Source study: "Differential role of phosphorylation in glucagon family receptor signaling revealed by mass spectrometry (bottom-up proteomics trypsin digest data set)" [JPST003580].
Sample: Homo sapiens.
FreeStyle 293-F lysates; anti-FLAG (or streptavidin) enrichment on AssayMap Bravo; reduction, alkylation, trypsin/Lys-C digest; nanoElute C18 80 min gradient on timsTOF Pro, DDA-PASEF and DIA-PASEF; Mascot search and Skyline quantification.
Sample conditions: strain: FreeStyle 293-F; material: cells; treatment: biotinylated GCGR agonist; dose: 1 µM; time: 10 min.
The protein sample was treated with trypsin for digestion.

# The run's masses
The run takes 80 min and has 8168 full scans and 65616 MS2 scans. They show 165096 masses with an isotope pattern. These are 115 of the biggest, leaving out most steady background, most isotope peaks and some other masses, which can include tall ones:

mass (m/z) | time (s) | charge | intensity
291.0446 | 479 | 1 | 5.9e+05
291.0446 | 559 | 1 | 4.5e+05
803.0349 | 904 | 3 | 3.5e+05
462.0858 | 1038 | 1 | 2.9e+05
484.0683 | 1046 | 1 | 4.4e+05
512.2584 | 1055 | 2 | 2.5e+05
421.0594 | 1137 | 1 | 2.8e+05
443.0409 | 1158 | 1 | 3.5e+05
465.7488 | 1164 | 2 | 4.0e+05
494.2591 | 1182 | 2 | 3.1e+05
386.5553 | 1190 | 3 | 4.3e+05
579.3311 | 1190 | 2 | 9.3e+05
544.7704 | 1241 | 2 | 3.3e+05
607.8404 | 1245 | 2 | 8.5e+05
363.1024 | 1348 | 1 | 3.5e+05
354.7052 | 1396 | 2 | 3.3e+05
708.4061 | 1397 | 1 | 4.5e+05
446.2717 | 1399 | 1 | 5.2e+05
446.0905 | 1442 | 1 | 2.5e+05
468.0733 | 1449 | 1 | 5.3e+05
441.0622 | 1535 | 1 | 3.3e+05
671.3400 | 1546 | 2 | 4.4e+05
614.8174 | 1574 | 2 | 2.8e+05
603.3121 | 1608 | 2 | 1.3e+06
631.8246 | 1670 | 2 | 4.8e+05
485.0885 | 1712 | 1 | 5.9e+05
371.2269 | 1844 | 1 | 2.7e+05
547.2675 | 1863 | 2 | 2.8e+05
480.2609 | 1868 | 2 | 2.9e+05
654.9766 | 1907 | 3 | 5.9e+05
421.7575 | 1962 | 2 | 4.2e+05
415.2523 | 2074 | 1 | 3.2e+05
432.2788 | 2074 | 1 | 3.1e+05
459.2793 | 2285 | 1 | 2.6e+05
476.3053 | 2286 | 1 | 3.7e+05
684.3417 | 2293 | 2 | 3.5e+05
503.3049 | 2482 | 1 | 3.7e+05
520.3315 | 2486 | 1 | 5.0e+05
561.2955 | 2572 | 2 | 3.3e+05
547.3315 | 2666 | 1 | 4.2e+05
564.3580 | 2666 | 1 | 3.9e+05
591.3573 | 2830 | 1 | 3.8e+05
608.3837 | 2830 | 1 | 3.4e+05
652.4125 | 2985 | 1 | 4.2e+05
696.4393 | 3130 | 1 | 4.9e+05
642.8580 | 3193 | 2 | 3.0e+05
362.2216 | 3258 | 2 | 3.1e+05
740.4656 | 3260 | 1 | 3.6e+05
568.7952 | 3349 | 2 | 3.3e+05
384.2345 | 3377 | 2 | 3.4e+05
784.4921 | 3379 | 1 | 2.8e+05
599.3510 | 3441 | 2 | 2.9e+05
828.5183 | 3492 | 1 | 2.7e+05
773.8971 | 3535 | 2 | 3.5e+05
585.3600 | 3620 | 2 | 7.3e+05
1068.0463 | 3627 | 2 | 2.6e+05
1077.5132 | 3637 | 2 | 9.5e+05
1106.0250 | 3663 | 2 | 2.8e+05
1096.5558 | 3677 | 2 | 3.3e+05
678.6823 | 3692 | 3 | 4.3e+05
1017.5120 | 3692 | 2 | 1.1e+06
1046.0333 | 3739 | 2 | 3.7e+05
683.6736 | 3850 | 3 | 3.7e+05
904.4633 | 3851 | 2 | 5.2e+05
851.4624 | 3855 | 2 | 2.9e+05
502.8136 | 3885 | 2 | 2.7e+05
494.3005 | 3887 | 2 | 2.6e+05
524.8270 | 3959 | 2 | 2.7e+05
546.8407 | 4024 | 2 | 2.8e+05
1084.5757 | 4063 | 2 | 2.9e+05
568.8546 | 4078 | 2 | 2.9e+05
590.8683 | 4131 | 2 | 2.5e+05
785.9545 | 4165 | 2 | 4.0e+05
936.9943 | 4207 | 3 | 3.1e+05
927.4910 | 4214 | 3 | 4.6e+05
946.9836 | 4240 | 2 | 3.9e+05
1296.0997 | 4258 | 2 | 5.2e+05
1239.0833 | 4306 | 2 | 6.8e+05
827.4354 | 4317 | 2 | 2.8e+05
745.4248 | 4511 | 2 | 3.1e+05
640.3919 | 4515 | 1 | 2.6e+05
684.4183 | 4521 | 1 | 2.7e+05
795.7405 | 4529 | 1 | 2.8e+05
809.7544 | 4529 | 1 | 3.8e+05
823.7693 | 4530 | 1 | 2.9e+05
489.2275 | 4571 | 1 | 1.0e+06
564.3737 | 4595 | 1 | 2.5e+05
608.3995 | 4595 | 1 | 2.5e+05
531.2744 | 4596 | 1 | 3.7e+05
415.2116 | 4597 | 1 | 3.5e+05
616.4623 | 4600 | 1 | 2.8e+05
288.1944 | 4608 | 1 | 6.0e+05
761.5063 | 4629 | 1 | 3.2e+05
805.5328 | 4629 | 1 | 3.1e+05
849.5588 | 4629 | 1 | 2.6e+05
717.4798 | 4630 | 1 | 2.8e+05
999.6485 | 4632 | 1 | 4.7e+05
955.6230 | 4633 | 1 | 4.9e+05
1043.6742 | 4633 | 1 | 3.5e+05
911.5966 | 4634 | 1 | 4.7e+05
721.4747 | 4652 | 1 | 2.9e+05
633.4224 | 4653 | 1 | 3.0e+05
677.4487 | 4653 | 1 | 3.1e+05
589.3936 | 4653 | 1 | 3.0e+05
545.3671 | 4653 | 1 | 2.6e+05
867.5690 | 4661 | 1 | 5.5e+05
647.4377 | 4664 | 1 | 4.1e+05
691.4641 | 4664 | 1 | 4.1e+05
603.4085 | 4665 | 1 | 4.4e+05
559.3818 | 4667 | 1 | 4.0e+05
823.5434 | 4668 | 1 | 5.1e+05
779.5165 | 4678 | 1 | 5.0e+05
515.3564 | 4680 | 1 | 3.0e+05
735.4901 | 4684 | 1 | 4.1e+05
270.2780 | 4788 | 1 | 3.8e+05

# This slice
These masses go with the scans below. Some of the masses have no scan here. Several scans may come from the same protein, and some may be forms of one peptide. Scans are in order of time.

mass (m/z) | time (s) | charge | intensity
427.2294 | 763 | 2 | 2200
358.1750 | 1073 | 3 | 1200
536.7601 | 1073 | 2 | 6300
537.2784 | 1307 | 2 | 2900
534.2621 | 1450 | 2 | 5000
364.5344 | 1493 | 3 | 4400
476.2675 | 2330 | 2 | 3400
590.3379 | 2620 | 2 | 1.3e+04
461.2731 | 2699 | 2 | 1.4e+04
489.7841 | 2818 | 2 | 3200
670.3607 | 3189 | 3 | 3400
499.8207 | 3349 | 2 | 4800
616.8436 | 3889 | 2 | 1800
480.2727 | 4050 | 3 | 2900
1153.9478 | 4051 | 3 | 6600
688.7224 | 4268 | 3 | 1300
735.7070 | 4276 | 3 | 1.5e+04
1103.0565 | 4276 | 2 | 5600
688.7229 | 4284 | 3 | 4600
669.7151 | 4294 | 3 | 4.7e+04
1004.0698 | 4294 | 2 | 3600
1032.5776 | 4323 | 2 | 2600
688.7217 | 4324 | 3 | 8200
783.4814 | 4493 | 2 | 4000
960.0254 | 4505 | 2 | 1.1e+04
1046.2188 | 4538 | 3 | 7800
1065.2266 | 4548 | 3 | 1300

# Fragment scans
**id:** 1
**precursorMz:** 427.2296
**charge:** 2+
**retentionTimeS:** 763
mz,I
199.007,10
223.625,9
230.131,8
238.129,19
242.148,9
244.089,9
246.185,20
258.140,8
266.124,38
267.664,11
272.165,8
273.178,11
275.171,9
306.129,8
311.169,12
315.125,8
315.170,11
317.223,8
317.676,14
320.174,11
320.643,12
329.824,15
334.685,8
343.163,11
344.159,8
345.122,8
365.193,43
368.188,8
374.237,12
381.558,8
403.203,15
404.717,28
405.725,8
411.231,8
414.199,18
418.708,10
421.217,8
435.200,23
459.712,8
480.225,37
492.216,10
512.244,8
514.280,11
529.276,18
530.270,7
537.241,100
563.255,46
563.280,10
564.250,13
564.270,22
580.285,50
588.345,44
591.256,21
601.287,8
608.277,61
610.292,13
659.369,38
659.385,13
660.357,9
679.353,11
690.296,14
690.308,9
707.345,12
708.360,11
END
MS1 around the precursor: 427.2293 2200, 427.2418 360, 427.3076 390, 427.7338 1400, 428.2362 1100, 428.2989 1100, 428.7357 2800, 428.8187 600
Ranking:
- (+57.02)-HAVDGAVK, 45%
- H(+57.02)AVDGAVK, 45%
Source protein: Stalled ribosome sensor GCN1 (GCN1, Q92616)
Marked peaks, taking the likeliest candidate: 537.241 -> b5+, 608.277 -> b6+, 580.285 -> a6+, 588.345 -> y6+, 365.193 -> b3+, 266.124 -> b2+, 659.369 -> y7+, 480.225 -> b4+, 246.185 -> y2+, 238.129 -> a2+, 374.237 -> y4+, 707.345 -> b7+, 679.353 -> a7+, 343.163 -> internal AVDG, 418.708 -> parent-NH3++, 317.223 -> y3+

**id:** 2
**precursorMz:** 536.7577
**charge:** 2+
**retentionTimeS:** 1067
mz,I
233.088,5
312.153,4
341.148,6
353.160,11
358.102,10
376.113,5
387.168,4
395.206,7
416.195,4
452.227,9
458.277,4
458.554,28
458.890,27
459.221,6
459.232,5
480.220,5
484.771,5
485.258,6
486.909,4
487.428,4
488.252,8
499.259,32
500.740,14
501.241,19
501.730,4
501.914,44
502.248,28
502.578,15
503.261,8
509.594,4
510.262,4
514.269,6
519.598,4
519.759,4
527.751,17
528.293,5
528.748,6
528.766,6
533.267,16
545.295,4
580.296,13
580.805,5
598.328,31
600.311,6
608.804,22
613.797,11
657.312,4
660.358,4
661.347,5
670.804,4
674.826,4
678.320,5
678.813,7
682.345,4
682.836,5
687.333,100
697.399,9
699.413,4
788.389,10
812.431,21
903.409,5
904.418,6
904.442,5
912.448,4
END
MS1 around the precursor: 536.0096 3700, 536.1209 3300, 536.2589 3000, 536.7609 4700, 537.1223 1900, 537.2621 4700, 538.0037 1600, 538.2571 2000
Ranking:
- EMDVVSQHK, 99%
Source protein: Stalled ribosome sensor GCN1 (GCN1, Q92616)
Marked peaks: 499.259 -> y4+, 598.328 -> y5+, 812.431 -> y7+, 527.751 -> parent-H2O++, 358.102 -> b3-H2O+, 697.399 -> y6+, 395.206 -> y3-NH3+, 376.113 -> b3+

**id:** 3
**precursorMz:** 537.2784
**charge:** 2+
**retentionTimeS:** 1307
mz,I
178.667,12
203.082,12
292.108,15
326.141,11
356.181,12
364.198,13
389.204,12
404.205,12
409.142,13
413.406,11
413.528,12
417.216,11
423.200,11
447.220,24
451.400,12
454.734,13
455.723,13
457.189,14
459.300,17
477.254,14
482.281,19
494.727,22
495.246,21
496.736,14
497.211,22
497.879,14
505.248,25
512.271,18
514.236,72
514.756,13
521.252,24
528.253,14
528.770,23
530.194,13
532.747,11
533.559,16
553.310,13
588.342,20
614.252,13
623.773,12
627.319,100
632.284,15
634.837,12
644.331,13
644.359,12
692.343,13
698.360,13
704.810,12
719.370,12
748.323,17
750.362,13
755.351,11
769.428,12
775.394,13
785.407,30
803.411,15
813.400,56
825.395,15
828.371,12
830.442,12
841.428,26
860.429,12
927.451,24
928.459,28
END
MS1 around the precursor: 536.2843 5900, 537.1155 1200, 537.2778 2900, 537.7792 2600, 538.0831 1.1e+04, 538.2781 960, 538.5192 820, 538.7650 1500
Ranking:
- (+57.02)-RQGDIWNK, 75%
Source protein: Stalled ribosome sensor GCN1 (GCN1, Q92616), if the peptide is right
Marked peaks: 627.319 -> b5+, 514.236 -> b4+, 813.400 -> b6+, 785.407 -> a6+, 928.459 -> b7+ isotope, 927.451 -> b7+, 528.770 -> parent-NH3++, 497.211 -> b4-NH3+, 860.429 -> y7+

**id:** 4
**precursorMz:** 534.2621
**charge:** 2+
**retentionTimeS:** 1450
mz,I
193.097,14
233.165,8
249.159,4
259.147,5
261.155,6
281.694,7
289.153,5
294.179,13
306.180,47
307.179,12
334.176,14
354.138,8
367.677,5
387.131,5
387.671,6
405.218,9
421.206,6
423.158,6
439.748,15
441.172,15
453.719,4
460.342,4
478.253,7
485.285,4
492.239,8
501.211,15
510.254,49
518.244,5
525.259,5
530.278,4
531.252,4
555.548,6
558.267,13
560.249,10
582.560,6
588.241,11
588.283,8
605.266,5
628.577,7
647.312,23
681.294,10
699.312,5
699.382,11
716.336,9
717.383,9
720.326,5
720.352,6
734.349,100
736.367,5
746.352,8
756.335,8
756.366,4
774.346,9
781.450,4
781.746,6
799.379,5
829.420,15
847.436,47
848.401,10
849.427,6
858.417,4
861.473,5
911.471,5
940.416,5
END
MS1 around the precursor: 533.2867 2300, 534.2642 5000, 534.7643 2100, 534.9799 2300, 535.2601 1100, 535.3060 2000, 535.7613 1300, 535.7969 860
Ranking:
- (+57.02)-YLSHSEFK, 85%
Source protein: Stalled ribosome sensor GCN1 (GCN1, Q92616)
Marked peaks: 734.349 -> y6+, 510.254 -> y4+, 306.180 -> a2+, 847.436 -> y7+, 647.312 -> y5+, 441.172 -> internal SHSE, 829.420 -> y7-H2O+, 501.211 -> internal HSEF, 193.097 -> a1+, 334.176 -> b2+, 294.179 -> y2+, 558.267 -> b4+, 716.336 -> y6-H2O+, 774.346 -> b6+, 405.218 -> y3-H2O+, 492.239 -> y4-H2O+, 354.138 -> internal HSE, 756.335 -> b6-H2O+, 387.671 -> b6++, 421.206 -> b3+, 525.259 -> parent-H2O++, 367.677 -> y6++

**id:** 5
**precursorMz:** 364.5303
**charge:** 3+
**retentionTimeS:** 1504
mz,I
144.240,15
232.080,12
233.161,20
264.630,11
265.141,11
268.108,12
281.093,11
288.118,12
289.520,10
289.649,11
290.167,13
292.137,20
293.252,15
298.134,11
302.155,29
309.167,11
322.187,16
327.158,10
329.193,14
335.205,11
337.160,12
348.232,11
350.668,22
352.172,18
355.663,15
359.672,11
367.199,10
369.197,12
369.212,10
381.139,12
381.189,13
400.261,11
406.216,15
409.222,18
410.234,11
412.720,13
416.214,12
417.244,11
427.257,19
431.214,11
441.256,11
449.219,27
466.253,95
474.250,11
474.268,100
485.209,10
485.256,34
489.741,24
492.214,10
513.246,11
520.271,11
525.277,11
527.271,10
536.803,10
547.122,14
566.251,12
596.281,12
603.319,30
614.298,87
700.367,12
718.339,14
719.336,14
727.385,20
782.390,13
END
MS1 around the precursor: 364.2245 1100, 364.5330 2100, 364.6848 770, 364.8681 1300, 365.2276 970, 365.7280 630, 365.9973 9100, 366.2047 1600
Ranking:
- LFLDHPH(+57.02)R, 75%
Source protein: Stalled ribosome sensor GCN1 (GCN1, Q92616), if the peptide is right
Marked peaks: 466.253 -> y3+, 603.319 -> y4+, 302.155 -> y4++, 449.219 -> y3-NH3+, 489.741 -> y7++, 350.668 -> y5-H2O++, 233.161 -> a2+, 352.172 -> y2-NH3+, 718.339 -> y5+, 369.197 -> y2+, 416.214 -> y6++, 513.246 -> internal FLDH, 359.672 -> y5++

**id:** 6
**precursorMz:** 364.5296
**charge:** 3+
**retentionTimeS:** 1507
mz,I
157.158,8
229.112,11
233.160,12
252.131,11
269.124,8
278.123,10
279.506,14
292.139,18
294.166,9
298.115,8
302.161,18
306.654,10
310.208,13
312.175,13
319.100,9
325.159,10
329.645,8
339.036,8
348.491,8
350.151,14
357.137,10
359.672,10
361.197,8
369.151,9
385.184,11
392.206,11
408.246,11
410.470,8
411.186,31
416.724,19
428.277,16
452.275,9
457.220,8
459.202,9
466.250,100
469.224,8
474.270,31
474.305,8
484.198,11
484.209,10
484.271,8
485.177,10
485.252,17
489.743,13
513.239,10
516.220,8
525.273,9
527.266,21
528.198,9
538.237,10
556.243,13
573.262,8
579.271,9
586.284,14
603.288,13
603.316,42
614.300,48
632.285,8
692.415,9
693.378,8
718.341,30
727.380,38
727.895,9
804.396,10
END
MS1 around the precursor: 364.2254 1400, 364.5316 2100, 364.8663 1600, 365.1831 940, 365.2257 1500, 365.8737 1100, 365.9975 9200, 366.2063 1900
Ranking:
- LFLDHPH(+57.02)R, 40%
- LFLDH(+57.02)PHR, 10%
Source protein: Stalled ribosome sensor GCN1 (GCN1, Q92616), if the peptide is right
Marked peaks, taking the likeliest candidate: 466.250 -> y3+, 603.316 -> y4+, 718.341 -> y5+, 302.161 -> y4++, 586.284 -> y4-NH3+, 489.743 -> y7++, 233.160 -> a2+, 359.672 -> y5++

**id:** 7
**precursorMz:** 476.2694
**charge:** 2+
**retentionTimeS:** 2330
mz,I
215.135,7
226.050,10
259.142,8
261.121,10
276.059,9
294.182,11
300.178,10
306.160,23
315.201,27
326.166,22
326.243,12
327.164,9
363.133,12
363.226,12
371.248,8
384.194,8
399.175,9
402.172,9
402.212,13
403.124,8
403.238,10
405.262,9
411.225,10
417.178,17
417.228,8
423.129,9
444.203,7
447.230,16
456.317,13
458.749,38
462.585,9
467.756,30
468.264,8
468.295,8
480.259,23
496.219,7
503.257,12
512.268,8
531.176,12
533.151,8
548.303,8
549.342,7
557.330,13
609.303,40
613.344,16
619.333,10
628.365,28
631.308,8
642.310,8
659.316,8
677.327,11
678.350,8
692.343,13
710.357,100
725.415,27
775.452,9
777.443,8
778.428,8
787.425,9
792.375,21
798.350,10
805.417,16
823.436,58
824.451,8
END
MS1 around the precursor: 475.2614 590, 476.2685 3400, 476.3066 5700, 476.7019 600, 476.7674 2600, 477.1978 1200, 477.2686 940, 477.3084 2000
Ranking:
- KLTEWFK, 99%
Source protein: Stalled ribosome sensor GCN1 (GCN1, Q92616)
Marked peaks: 710.357 -> y5+, 823.436 -> y6+, 609.303 -> y4+, 467.756 -> parent-NH3++, 480.259 -> y3+, 417.178 -> internal TEW, 805.417 -> b6+, 692.343 -> y5-H2O+, 294.182 -> y2+, 787.425 -> b6-H2O+

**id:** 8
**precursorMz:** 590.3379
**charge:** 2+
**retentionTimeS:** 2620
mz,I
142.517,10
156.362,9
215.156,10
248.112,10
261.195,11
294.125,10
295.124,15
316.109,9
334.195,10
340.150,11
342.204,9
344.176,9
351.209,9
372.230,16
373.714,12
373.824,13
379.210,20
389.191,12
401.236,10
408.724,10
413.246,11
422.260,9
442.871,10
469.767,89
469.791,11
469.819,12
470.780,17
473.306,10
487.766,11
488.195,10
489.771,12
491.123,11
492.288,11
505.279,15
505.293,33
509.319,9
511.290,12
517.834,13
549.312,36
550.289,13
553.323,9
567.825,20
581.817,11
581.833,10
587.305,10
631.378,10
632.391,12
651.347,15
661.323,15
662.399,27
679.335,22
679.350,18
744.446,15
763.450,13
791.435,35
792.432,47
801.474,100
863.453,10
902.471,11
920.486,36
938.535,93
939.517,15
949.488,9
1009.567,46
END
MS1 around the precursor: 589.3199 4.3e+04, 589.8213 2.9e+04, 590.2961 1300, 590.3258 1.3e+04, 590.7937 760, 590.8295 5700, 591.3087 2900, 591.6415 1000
Ranking:
- (+57.02)-LAHGLLEELK, 85%
Source protein: Stalled ribosome sensor GCN1 (GCN1, Q92616)
Marked peaks: 801.474 -> y7+, 938.535 -> y8+, 469.767 -> y8++, 1009.567 -> y9+, 549.312 -> b5+, 920.486 -> b8+, 791.435 -> b7+, 505.293 -> y9++, 662.399 -> b6+, 379.210 -> b3+, 744.446 -> y6+, 763.450 -> a7+, 902.471 -> b8-H2O+, 401.236 -> y7++, 581.833 -> parent-NH3++, 631.378 -> y5+, 351.209 -> a3+

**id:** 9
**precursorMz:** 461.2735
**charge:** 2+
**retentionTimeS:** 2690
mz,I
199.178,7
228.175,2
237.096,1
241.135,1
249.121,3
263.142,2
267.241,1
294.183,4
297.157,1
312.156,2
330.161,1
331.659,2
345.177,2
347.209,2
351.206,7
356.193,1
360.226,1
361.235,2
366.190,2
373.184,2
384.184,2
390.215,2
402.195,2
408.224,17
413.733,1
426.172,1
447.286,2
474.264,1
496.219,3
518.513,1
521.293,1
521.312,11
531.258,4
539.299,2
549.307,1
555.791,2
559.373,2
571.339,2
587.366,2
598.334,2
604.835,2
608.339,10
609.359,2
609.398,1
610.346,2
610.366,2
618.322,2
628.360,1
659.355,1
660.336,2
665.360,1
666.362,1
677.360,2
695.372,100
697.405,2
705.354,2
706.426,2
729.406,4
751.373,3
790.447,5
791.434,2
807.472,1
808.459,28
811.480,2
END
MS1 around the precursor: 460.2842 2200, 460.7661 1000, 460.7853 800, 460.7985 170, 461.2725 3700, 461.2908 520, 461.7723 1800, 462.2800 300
Ranking:
- LLSSLGGFK, 99%
Source protein: Stalled ribosome sensor GCN1 (GCN1, Q92616)
Marked peaks: 695.372 -> y7+, 808.459 -> y8+, 408.224 -> y4+, 521.312 -> y5+, 608.339 -> y6+, 199.178 -> a2+, 351.206 -> y3+, 790.447 -> y8-H2O+, 294.183 -> y2+, 390.215 -> y4-H2O+, 677.360 -> y7-H2O+, 345.177 -> internal SSLG, 610.346 -> b7-H2O+, 791.434 -> y8-NH3+, 571.339 -> b6+, 628.360 -> b7+

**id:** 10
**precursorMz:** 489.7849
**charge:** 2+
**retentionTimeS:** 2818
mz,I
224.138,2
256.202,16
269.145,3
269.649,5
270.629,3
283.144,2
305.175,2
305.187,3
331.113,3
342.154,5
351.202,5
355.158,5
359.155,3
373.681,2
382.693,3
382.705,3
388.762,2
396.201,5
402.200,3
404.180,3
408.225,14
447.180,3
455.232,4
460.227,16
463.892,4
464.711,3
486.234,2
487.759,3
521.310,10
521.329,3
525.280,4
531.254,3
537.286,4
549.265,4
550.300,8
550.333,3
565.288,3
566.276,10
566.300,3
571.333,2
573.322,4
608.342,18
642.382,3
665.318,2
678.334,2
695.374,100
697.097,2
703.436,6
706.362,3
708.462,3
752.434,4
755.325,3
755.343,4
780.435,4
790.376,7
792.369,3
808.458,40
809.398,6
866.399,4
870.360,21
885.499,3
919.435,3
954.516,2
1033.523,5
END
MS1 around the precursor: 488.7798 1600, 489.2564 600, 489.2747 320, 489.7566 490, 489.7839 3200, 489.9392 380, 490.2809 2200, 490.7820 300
Against scan 9, this peptide measures about 57.02 Da heavier. The peaks in common include scan 9's y3+, y4+, y5+, y6+, y7+ and y8+.
Ranking:
- (+57.02)-LLSSLGGFK, 90%
Source protein: Stalled ribosome sensor GCN1 (GCN1, Q92616)
Marked peaks: 695.374 -> y7+, 808.458 -> y8+, 608.342 -> y6+, 256.202 -> a2+, 408.225 -> y4+, 521.310 -> y5+, 351.202 -> y3+

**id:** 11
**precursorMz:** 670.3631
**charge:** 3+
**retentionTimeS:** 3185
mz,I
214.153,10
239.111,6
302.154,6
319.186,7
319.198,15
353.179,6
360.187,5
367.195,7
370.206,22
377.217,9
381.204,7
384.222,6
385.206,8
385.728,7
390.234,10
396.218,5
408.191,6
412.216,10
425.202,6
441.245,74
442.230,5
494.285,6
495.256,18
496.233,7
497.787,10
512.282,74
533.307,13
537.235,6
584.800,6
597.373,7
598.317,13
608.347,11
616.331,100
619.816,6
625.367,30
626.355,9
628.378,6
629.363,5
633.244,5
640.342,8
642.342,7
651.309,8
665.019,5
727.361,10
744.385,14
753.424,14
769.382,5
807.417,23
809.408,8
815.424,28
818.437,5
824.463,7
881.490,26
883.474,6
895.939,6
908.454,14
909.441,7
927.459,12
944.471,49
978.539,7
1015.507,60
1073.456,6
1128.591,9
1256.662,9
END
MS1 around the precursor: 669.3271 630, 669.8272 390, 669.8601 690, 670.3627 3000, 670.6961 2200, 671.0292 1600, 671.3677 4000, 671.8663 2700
Ranking:
- (+57.02)-ALQAAIQQLAEAQPEATAK, 70%
Source protein: Stalled ribosome sensor GCN1 (GCN1, Q92616), if the peptide is right
Marked peaks: 616.331 -> y6+, 441.245 -> b4+, 512.282 -> b5+, 1015.507 -> y10+, 944.471 -> y9+, 625.367 -> b6+, 815.424 -> y8+, 881.490 -> b8+, 370.206 -> b3+, 495.256 -> b5-NH3+, 319.198 -> y3+, 744.385 -> y7+, 753.424 -> b7+, 598.317 -> y6-H2O+, 608.347 -> b6-NH3+, 727.361 -> y7-NH3+, 390.234 -> y4+, 214.153 -> a2+, 1128.591 -> y11+, 1256.662 -> y12+, 385.206 -> internal LAEA, 597.373 -> a6+, 384.222 -> internal LQAA, 619.816 -> y12-H2O++, 353.179 -> b3-NH3+, 442.230 -> internal QLAE

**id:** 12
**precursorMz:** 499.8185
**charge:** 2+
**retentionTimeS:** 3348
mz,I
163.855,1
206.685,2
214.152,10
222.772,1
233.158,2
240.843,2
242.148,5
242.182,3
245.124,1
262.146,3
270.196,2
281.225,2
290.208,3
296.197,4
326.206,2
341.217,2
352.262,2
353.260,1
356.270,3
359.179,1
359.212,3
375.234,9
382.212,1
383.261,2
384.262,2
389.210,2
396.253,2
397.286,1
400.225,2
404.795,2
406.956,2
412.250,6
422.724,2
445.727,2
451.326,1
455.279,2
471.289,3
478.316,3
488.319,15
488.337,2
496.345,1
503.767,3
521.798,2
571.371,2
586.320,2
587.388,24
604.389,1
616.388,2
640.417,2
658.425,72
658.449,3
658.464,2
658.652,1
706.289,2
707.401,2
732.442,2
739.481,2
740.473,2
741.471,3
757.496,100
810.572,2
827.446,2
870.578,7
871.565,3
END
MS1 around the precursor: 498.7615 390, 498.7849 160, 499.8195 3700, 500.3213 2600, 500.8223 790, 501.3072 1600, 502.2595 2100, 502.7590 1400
Ranking:
- (+57.02)-ALVAVLLSR, 85%
Source protein: Stalled ribosome sensor GCN1 (GCN1, Q92616)
Marked peaks: 757.496 -> y7+, 658.425 -> y6+, 587.388 -> y5+, 488.319 -> y4+, 214.152 -> a2+, 375.234 -> y3+, 870.578 -> y8+, 412.250 -> b4+, 242.148 -> b2+, 262.146 -> y2+, 471.289 -> y4-NH3+, 640.417 -> y6-H2O+, 341.217 -> b3+, 384.262 -> a4+, 740.473 -> y7-NH3+, 739.481 -> y7-H2O+, 245.124 -> y2-NH3+

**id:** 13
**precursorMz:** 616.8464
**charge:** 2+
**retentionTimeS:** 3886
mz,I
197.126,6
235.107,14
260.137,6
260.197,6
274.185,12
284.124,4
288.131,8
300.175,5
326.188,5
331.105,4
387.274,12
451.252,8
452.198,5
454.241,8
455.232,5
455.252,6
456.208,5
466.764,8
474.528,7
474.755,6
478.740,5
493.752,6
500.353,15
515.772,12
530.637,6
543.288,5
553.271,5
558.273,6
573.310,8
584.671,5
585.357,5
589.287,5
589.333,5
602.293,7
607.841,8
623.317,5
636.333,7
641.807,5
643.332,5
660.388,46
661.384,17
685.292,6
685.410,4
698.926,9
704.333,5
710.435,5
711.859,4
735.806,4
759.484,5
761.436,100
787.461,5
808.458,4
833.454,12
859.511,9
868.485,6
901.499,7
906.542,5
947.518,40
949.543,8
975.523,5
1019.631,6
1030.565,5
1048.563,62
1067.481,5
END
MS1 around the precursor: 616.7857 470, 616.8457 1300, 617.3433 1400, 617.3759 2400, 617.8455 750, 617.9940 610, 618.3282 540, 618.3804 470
Ranking:
- ALTWTC(+57.02)LLVR, 99%
Source protein: Stalled ribosome sensor GCN1 (GCN1, Q92616)
Marked peaks: 761.436 -> y6+, 1048.563 -> y8+, 660.388 -> y5+, 947.518 -> y7+, 500.353 -> y4+, 274.185 -> y2+, 515.772 -> y8-H2O++, 387.274 -> y3+, 573.310 -> b5+, 454.241 -> b4-H2O+, 607.841 -> parent-H2O++, 1030.565 -> y8-H2O+

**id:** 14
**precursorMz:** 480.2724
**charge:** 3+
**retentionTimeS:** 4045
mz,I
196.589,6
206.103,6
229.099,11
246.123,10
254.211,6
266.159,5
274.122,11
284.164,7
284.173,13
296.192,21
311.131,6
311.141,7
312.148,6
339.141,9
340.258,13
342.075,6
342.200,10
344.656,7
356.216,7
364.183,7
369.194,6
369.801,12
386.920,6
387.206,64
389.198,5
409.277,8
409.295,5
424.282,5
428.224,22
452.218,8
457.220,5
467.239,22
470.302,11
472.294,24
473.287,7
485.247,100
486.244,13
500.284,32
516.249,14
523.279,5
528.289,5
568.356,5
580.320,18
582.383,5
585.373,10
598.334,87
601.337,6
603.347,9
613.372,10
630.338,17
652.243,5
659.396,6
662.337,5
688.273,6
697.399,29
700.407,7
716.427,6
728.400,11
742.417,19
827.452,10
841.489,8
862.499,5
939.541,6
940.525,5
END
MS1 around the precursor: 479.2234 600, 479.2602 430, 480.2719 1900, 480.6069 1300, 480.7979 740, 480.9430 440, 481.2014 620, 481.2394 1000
Ranking:
- C(+57.02)LLLLEVLGGSHK, 99%
Source protein: Stalled ribosome sensor GCN1 (GCN1, Q92616)
Marked peaks: 485.247 -> y5+, 598.334 -> y6+, 387.206 -> b3+, 500.284 -> b4+, 697.399 -> y7+, 472.294 -> a4+, 428.224 -> y4+, 467.239 -> y5-H2O+, 742.417 -> b6+, 580.320 -> y6-H2O+, 340.258 -> internal LLL, 284.173 -> y2+, 274.122 -> b2+, 246.123 -> a2+, 613.372 -> b5+, 342.200 -> internal LEV, 339.141 -> internal GGSH, 841.489 -> b7+, 356.216 -> internal LLE, 369.194 -> b3-H2O+, 939.541 -> y9+, 206.103 -> y4-NH3++, 266.159 -> y2-H2O+

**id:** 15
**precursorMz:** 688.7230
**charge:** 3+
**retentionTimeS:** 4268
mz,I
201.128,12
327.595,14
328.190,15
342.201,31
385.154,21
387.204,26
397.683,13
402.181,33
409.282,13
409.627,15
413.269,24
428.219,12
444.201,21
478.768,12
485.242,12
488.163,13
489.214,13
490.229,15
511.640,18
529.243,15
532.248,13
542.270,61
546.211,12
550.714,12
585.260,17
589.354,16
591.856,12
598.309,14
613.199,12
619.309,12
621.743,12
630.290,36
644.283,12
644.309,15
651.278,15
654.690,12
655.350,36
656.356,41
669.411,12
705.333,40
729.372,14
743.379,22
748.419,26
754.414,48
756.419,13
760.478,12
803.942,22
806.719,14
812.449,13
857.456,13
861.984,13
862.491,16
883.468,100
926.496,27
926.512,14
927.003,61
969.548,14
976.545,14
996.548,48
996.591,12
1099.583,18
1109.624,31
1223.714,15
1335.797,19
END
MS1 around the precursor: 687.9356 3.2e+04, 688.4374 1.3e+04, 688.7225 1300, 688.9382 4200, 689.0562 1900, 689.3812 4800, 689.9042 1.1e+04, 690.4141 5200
Ranking:
- LVEVQC(+57.02)LLLLEVLGGSH(+57.02)K, 70%
Source protein: Stalled ribosome sensor GCN1 (GCN1, Q92616), if the peptide is right
Marked peaks: 883.468 -> y8+, 542.270 -> y5+, 754.414 -> y7+, 996.548 -> y9+, 655.350 -> y6+, 402.181 -> internal QC(+57.02)L, 1109.624 -> y10+, 342.201 -> b3+, 926.496 -> y16++, 387.204 -> internal C(+57.02)LL, 748.419 -> y13++, 803.942 -> y14-NH3++, 1335.797 -> y12+, 862.491 -> y15++ isotope, 729.372 -> b6+, 861.984 -> y15++, 812.449 -> y14++, 485.242 -> y4+, 428.219 -> y3+

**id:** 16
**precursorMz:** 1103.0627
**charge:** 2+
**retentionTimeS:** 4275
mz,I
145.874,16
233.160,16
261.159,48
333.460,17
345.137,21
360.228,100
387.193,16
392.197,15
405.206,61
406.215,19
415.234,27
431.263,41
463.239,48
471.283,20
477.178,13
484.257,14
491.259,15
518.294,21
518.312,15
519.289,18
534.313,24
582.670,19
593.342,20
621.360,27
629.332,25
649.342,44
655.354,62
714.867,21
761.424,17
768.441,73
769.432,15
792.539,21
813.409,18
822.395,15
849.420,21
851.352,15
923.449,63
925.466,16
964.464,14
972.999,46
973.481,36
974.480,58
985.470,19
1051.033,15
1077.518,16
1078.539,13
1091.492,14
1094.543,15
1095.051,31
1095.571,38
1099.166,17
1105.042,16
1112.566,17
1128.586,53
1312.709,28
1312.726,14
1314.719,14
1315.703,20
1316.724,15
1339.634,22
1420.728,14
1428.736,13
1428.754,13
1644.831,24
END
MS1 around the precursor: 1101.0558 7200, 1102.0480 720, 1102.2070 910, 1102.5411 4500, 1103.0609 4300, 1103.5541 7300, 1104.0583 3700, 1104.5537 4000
Ranking:
- FLVMASEDALC(+57.02)TVLHLTER, 99%
Source protein: Stalled ribosome sensor GCN1 (GCN1, Q92616)
Marked peaks: 360.228 -> b3+, 768.441 -> y6+, 923.449 -> y16++, 655.354 -> y5+, 405.206 -> y3+, 1128.586 -> y9+, 261.159 -> b2+, 649.342 -> b6+, 1095.051 -> parent-NH3++ isotope, 1312.709 -> y11+, 415.234 -> internal LVMA, 518.294 -> y4+, 849.420 -> y15-NH3++, 813.409 -> y14-H2O++, 233.160 -> a2+, 387.193 -> y3-H2O+, 1077.518 -> b10+, 822.395 -> y14++, 491.259 -> b4+, 1094.543 -> parent-NH3++, 964.464 -> y17-NH3++

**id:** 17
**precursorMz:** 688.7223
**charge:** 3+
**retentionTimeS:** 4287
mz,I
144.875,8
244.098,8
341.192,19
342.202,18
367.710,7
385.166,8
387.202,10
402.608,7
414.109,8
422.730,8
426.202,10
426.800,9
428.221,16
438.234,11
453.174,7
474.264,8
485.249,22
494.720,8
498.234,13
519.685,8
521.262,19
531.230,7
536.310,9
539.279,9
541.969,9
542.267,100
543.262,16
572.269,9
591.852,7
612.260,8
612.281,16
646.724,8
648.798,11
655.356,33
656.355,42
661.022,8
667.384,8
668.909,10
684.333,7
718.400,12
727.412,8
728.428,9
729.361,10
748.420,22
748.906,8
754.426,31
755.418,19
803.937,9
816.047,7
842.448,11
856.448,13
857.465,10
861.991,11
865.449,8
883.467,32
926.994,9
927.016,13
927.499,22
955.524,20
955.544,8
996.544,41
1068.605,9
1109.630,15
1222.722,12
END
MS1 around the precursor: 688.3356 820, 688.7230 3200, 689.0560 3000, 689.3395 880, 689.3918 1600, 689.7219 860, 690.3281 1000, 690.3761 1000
Ranking:
- LVEVQC(+57.02)LLLLEVLGGSH(+57.02)K, 75%
Source protein: Stalled ribosome sensor GCN1 (GCN1, Q92616), if the peptide is right
Marked peaks: 542.267 -> y5+, 996.544 -> y9+, 655.356 -> y6+, 883.467 -> y8+, 754.426 -> y7+, 748.420 -> y13++, 485.249 -> y4+, 955.524 -> b8+, 341.192 -> y2+, 342.202 -> b3+, 428.221 -> y3+, 1109.630 -> y10+, 1222.722 -> y11+, 861.991 -> y15++, 842.448 -> b7+, 729.361 -> b6+, 803.937 -> y14-NH3++, 1068.605 -> b9+, 865.449 -> y8-H2O+

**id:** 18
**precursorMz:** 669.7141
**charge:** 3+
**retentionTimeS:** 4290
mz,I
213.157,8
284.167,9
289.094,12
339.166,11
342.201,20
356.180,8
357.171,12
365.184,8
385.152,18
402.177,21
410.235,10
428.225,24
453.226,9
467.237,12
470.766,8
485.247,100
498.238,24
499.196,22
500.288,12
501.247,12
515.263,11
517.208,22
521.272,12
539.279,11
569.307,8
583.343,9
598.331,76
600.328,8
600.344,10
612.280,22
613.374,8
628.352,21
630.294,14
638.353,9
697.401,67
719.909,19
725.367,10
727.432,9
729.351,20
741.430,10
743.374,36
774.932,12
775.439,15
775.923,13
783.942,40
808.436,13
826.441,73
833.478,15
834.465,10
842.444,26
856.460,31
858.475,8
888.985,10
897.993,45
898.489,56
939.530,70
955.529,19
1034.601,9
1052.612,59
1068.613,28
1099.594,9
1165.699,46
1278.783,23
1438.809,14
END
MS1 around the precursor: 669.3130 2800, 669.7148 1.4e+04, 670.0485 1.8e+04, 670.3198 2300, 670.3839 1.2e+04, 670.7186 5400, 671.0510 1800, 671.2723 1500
Compared with scan 14, the neutral mass is about 568.33 Da heavier. Shared peaks include scan 14's y4+, y5+, y6+, y7+ and y9+. Moved by the same mass: scan 14's b2+ to 842.444 (b7+ here), b3+ to 955.529 (b8+ here), b4+ to 1068.613 (b9+ here).
Ranking:
- LVEVQC(+57.02)LLLLEVLGGSHK, 99%
Source protein: Stalled ribosome sensor GCN1 (GCN1, Q92616)
Marked peaks: 485.247 -> y5+, 598.331 -> y6+, 826.441 -> y8+, 939.530 -> y9+, 697.401 -> y7+, 1052.612 -> y10+, 898.489 -> y16++ isotope, 1165.699 -> y11+, 897.993 -> y16++, 783.942 -> y14++, 1068.613 -> b9+, 842.444 -> b7+, 428.225 -> y4+, 1278.783 -> y12+, 517.208 -> internal EVQC(+57.02), 342.201 -> b3+, 729.351 -> b6+, 955.529 -> b8+, 719.909 -> y13++, 833.478 -> y15++, 775.439 -> y14-H2O++ isotope, 1438.809 -> y13+, 808.436 -> y8-H2O+, 467.237 -> y5-H2O+, 774.932 -> y14-H2O++, 501.247 -> internal VQC(+57.02)L, 289.094 -> internal QC(+57.02), 500.288 -> internal C(+57.02)LLL, 515.263 -> internal QC(+57.02)LL, 888.985 -> y16-H2O++, 583.343 -> y11++, 1034.601 -> y10-H2O+, 213.157 -> b2+

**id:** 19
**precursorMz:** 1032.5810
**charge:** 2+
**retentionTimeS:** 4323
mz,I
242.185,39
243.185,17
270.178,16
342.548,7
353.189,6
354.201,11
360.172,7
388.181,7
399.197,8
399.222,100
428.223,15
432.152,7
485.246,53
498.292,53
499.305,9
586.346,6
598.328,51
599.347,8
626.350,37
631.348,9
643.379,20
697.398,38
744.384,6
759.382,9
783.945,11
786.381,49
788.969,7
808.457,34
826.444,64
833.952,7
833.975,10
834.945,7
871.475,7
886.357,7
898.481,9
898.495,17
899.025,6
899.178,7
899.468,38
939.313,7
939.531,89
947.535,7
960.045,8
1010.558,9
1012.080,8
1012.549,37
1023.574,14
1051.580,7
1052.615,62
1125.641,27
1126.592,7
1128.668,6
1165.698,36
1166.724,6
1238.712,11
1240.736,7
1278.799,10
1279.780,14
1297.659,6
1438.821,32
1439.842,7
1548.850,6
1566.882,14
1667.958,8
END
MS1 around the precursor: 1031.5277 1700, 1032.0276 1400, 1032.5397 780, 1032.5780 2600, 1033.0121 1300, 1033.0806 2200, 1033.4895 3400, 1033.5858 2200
Against scan 18, this peptide measures about 57.03 Da heavier. Recurring here: that scan's y7+, y8+, y9+, y10+, y11+, y12+, y13+ and y14++. Shifted by that mass: scan 18's b2+ to 270.178, b3+ to 399.222, b6+ to 786.381, b7+ to 899.468, b8+ to 1012.549.
Ranking:
- (+57.02)-LVEVQC(+57.02)LLLLEVLGGSHK, 90%
Source protein: Stalled ribosome sensor GCN1 (GCN1, Q92616)
Marked peaks: 399.222 -> b3+, 939.531 -> y9+, 826.444 -> y8+, 1052.615 -> y10+, 485.246 -> y5+, 498.292 -> b4+, 598.328 -> y6+, 786.381 -> b6+, 242.185 -> a2+, 697.398 -> y7+, 899.468 -> b7+, 1012.549 -> b8+, 626.350 -> b5+, 1165.698 -> y11+, 1438.821 -> y13+, 1125.641 -> b9+, 270.178 -> b2+, 428.223 -> y4+, 1023.574 -> parent-H2O++, 1566.882 -> y14+, 783.945 -> y14++, 1238.712 -> b10+, 1278.799 -> y12+, 947.535 -> y17++, 871.475 -> a7+, 353.189 -> y3-H2O+, 1548.850 -> y14-H2O+

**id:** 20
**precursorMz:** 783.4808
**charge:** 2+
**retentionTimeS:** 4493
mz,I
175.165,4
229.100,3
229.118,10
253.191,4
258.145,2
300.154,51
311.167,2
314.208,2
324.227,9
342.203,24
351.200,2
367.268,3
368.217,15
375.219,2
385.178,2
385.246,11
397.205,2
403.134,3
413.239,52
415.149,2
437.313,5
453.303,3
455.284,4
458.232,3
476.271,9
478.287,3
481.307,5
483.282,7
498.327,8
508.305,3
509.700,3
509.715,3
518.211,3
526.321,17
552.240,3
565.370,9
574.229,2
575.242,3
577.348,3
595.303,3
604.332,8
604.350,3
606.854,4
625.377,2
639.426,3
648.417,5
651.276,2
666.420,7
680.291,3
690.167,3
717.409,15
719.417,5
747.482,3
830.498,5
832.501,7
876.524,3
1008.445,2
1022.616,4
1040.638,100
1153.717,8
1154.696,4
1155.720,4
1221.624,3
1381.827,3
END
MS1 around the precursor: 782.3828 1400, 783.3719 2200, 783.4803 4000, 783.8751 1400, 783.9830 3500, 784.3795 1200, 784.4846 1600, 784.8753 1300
Ranking:
- ALDLLPLLIQTVEK, 99%
Source protein: Stalled ribosome sensor GCN1 (GCN1, Q92616)
Marked peaks: 1040.638 -> y9+, 413.239 -> b4+, 300.154 -> b3+, 342.203 -> internal LDL, 526.321 -> b5+, 717.409 -> y6+, 385.246 -> a4+, 229.118 -> internal LD, 565.370 -> internal PLLIQ, 476.271 -> y4+, 324.227 -> internal LLP, 498.327 -> a5+, 1153.717 -> y10+, 604.332 -> y5+, 666.420 -> internal PLLIQT, 830.498 -> y7+, 437.313 -> internal LLPL, 1022.616 -> y9-H2O+, 455.284 -> internal LDLL, 508.305 -> b5-H2O+, 1381.827 -> y12+, 258.145 -> y2-H2O+, 375.219 -> y3+

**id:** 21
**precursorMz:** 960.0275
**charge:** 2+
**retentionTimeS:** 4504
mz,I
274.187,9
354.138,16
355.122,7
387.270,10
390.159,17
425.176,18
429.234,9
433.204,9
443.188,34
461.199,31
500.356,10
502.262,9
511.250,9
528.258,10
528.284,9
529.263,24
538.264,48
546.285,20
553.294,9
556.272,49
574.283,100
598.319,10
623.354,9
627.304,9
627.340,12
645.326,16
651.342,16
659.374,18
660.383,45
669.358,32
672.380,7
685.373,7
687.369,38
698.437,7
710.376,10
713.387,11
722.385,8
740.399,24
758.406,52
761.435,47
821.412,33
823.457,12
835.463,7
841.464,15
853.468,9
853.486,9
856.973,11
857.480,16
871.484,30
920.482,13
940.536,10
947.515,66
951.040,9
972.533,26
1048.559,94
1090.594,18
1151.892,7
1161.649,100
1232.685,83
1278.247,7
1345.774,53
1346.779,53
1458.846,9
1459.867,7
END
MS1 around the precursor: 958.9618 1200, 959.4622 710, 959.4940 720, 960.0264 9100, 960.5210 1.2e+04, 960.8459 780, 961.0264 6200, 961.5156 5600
Against scan 13, the neutral mass is about 686.36 Da heavier. The peaks in common include scan 13's y2+, y3+, y4+, y5+, y6+, y7+ and y8+.
Ranking:
- SSGSAALLALTWTC(+57.02)LLVR, 99%
Source protein: Stalled ribosome sensor GCN1 (GCN1, Q92616)
Marked peaks: 1161.649 -> y9+, 574.283 -> b7+, 1048.559 -> y8+, 1232.685 -> y10+, 947.515 -> y7+, 1346.779 -> y11+ isotope, 1345.774 -> y11+, 758.406 -> b9+, 556.272 -> b7-H2O+, 761.435 -> y6+, 660.383 -> y5+, 687.369 -> b8+, 443.188 -> b6-H2O+, 669.358 -> b8-H2O+, 461.199 -> b6+, 871.484 -> b10+, 972.533 -> b11+, 740.399 -> b9-H2O+, 546.285 -> a7+, 659.374 -> a8+, 390.159 -> b5+, 387.270 -> y3+, 500.356 -> y4+, 1458.846 -> y12+, 274.187 -> y2+, 433.204 -> a6+, 853.486 -> b10-H2O+, 835.463 -> y15-H2O++

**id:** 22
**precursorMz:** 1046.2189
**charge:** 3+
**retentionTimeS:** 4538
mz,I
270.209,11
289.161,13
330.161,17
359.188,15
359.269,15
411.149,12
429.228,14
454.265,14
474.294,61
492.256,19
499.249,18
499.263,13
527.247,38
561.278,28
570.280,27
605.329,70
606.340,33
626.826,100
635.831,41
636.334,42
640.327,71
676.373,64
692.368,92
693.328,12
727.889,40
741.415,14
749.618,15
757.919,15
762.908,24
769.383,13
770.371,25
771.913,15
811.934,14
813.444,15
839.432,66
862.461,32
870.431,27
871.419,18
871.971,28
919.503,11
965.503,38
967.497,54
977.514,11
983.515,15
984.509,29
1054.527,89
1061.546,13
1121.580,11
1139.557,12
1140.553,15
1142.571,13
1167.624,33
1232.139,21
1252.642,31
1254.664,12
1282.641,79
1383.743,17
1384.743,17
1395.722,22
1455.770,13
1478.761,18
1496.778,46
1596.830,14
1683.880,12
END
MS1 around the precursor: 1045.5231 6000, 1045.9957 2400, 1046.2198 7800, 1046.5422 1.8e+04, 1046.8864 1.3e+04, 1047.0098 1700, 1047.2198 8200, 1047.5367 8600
Ranking:
- SPENVIETISSLLASVTLDLSQYAMDIVK, 99%
Source protein: Stalled ribosome sensor GCN1 (GCN1, Q92616)
Marked peaks: 1054.527 -> y9+, 1282.641 -> y11+, 640.327 -> b6+, 605.329 -> y5+, 839.432 -> y7+, 676.373 -> y6+, 474.294 -> y4+, 967.497 -> y8+, 1496.778 -> y13+, 527.247 -> b5+, 965.503 -> b9-H2O+, 1167.624 -> y10+, 1252.642 -> b12-H2O+, 870.431 -> b8+, 1395.722 -> y12+, 1478.761 -> y13-H2O+, 1384.743 -> b13+ isotope, 1383.743 -> b13+, 359.269 -> y3+, 983.515 -> b9+, 1140.553 -> b11-NH3+, 769.383 -> b7+, 411.149 -> b4-NH3+, 1139.557 -> b11-H2O+

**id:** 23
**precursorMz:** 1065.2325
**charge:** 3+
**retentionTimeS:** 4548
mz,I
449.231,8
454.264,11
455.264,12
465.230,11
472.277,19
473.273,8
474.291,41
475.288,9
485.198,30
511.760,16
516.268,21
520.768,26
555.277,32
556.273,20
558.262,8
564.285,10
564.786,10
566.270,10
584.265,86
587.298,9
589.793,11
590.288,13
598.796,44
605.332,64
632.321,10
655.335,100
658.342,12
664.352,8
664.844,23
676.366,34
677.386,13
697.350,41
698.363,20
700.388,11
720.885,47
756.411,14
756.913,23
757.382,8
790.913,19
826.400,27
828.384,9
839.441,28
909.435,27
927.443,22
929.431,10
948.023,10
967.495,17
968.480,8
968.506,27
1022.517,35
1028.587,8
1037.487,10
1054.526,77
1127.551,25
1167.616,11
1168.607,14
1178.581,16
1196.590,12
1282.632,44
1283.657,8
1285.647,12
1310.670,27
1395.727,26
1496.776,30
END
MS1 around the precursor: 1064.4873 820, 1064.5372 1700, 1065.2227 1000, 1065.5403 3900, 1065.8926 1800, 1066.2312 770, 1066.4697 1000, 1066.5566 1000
Relative to scan 22, this peptide measures about 57.04 Da heavier. Recurring here: that scan's y6+, y7+, y8+, y9+, y10+, y11+, y12+ and y13+.
Ranking:
- (+57.02)-SPENVIETISSLLASVTLDLSQYAMDIVK, 65%
Source protein: Stalled ribosome sensor GCN1 (GCN1, Q92616), if the peptide is right
Marked peaks: 584.265 -> b5+, 1054.526 -> y9+, 605.332 -> y5+, 1282.632 -> y11+, 474.291 -> y4+, 697.350 -> b6+, 1022.517 -> b9-H2O+, 676.366 -> y6+, 1496.776 -> y13+, 485.198 -> b4+, 839.441 -> y7+, 826.400 -> b7+, 1310.670 -> b12-NH3+, 909.435 -> b8-H2O+, 1395.727 -> y12+, 1127.551 -> b10+, 927.443 -> b8+, 698.363 -> y12++, 556.273 -> a5+, 967.495 -> y8+, 1196.590 -> b11-H2O+, 1167.616 -> y10+, 1037.487 -> y9-NH3+

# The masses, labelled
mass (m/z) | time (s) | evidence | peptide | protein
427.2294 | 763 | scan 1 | (+57.02)-HAVDGAVK (site uncertain) | GCN1
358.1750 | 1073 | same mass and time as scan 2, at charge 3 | EMDVVSQHK | GCN1
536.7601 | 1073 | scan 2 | EMDVVSQHK | GCN1
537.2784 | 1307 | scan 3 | (+57.02)-RQGDIWNK (uncertain) | GCN1, if the peptide is right
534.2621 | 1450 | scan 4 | (+57.02)-YLSHSEFK | GCN1
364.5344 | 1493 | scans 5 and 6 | LFLDHPH(+57.02)R (uncertain) | GCN1, if the peptide is right
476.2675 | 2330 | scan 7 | KLTEWFK | GCN1
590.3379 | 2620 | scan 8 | (+57.02)-LAHGLLEELK | GCN1
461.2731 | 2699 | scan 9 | LLSSLGGFK | GCN1
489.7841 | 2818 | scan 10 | (+57.02)-LLSSLGGFK | GCN1
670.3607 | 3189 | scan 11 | (+57.02)-ALQAAIQQLAEAQPEATAK (uncertain) | GCN1, if the peptide is right
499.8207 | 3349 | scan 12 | (+57.02)-ALVAVLLSR | GCN1
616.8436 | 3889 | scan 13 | ALTWTC(+57.02)LLVR | GCN1
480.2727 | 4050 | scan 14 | C(+57.02)LLLLEVLGGSHK | GCN1
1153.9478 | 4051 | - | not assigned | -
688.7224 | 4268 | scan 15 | LVEVQC(+57.02)LLLLEVLGGSH(+57.02)K (uncertain) | GCN1, if the peptide is right
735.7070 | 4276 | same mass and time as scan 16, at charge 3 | FLVMASEDALC(+57.02)TVLHLTER | GCN1
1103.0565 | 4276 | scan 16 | FLVMASEDALC(+57.02)TVLHLTER | GCN1
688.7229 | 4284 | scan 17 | LVEVQC(+57.02)LLLLEVLGGSH(+57.02)K (uncertain) | GCN1, if the peptide is right
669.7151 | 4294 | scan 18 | LVEVQC(+57.02)LLLLEVLGGSHK | GCN1
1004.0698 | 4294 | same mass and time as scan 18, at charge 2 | LVEVQC(+57.02)LLLLEVLGGSHK | GCN1
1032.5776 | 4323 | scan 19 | (+57.02)-LVEVQC(+57.02)LLLLEVLGGSHK | GCN1
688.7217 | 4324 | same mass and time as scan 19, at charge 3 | (+57.02)-LVEVQC(+57.02)LLLLEVLGGSHK | GCN1
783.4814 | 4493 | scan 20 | ALDLLPLLIQTVEK | GCN1
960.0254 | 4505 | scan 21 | SSGSAALLALTWTC(+57.02)LLVR | GCN1
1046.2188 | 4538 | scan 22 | SPENVIETISSLLASVTLDLSQYAMDIVK | GCN1
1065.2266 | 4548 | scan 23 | (+57.02)-SPENVIETISSLLASVTLDLSQYAMDIVK (uncertain) | GCN1, if the peptide is right

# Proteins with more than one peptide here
- Scans 1, 2, 4, 7, 8, 9, 10, 12, 13, 14, 16, 18, 19, 20, 21 and 22: 14 peptides of Stalled ribosome sensor GCN1 (GCN1, Q92616). These scans cover residues 108-125, 142-167, 212-220, 252-259, 273-301, 424-430, 462-475, 530-548, 568-576 and 591-609 of its 2671 residues. Scans 3, 5, 6, 11, 15, 17 and 23 may belong here too.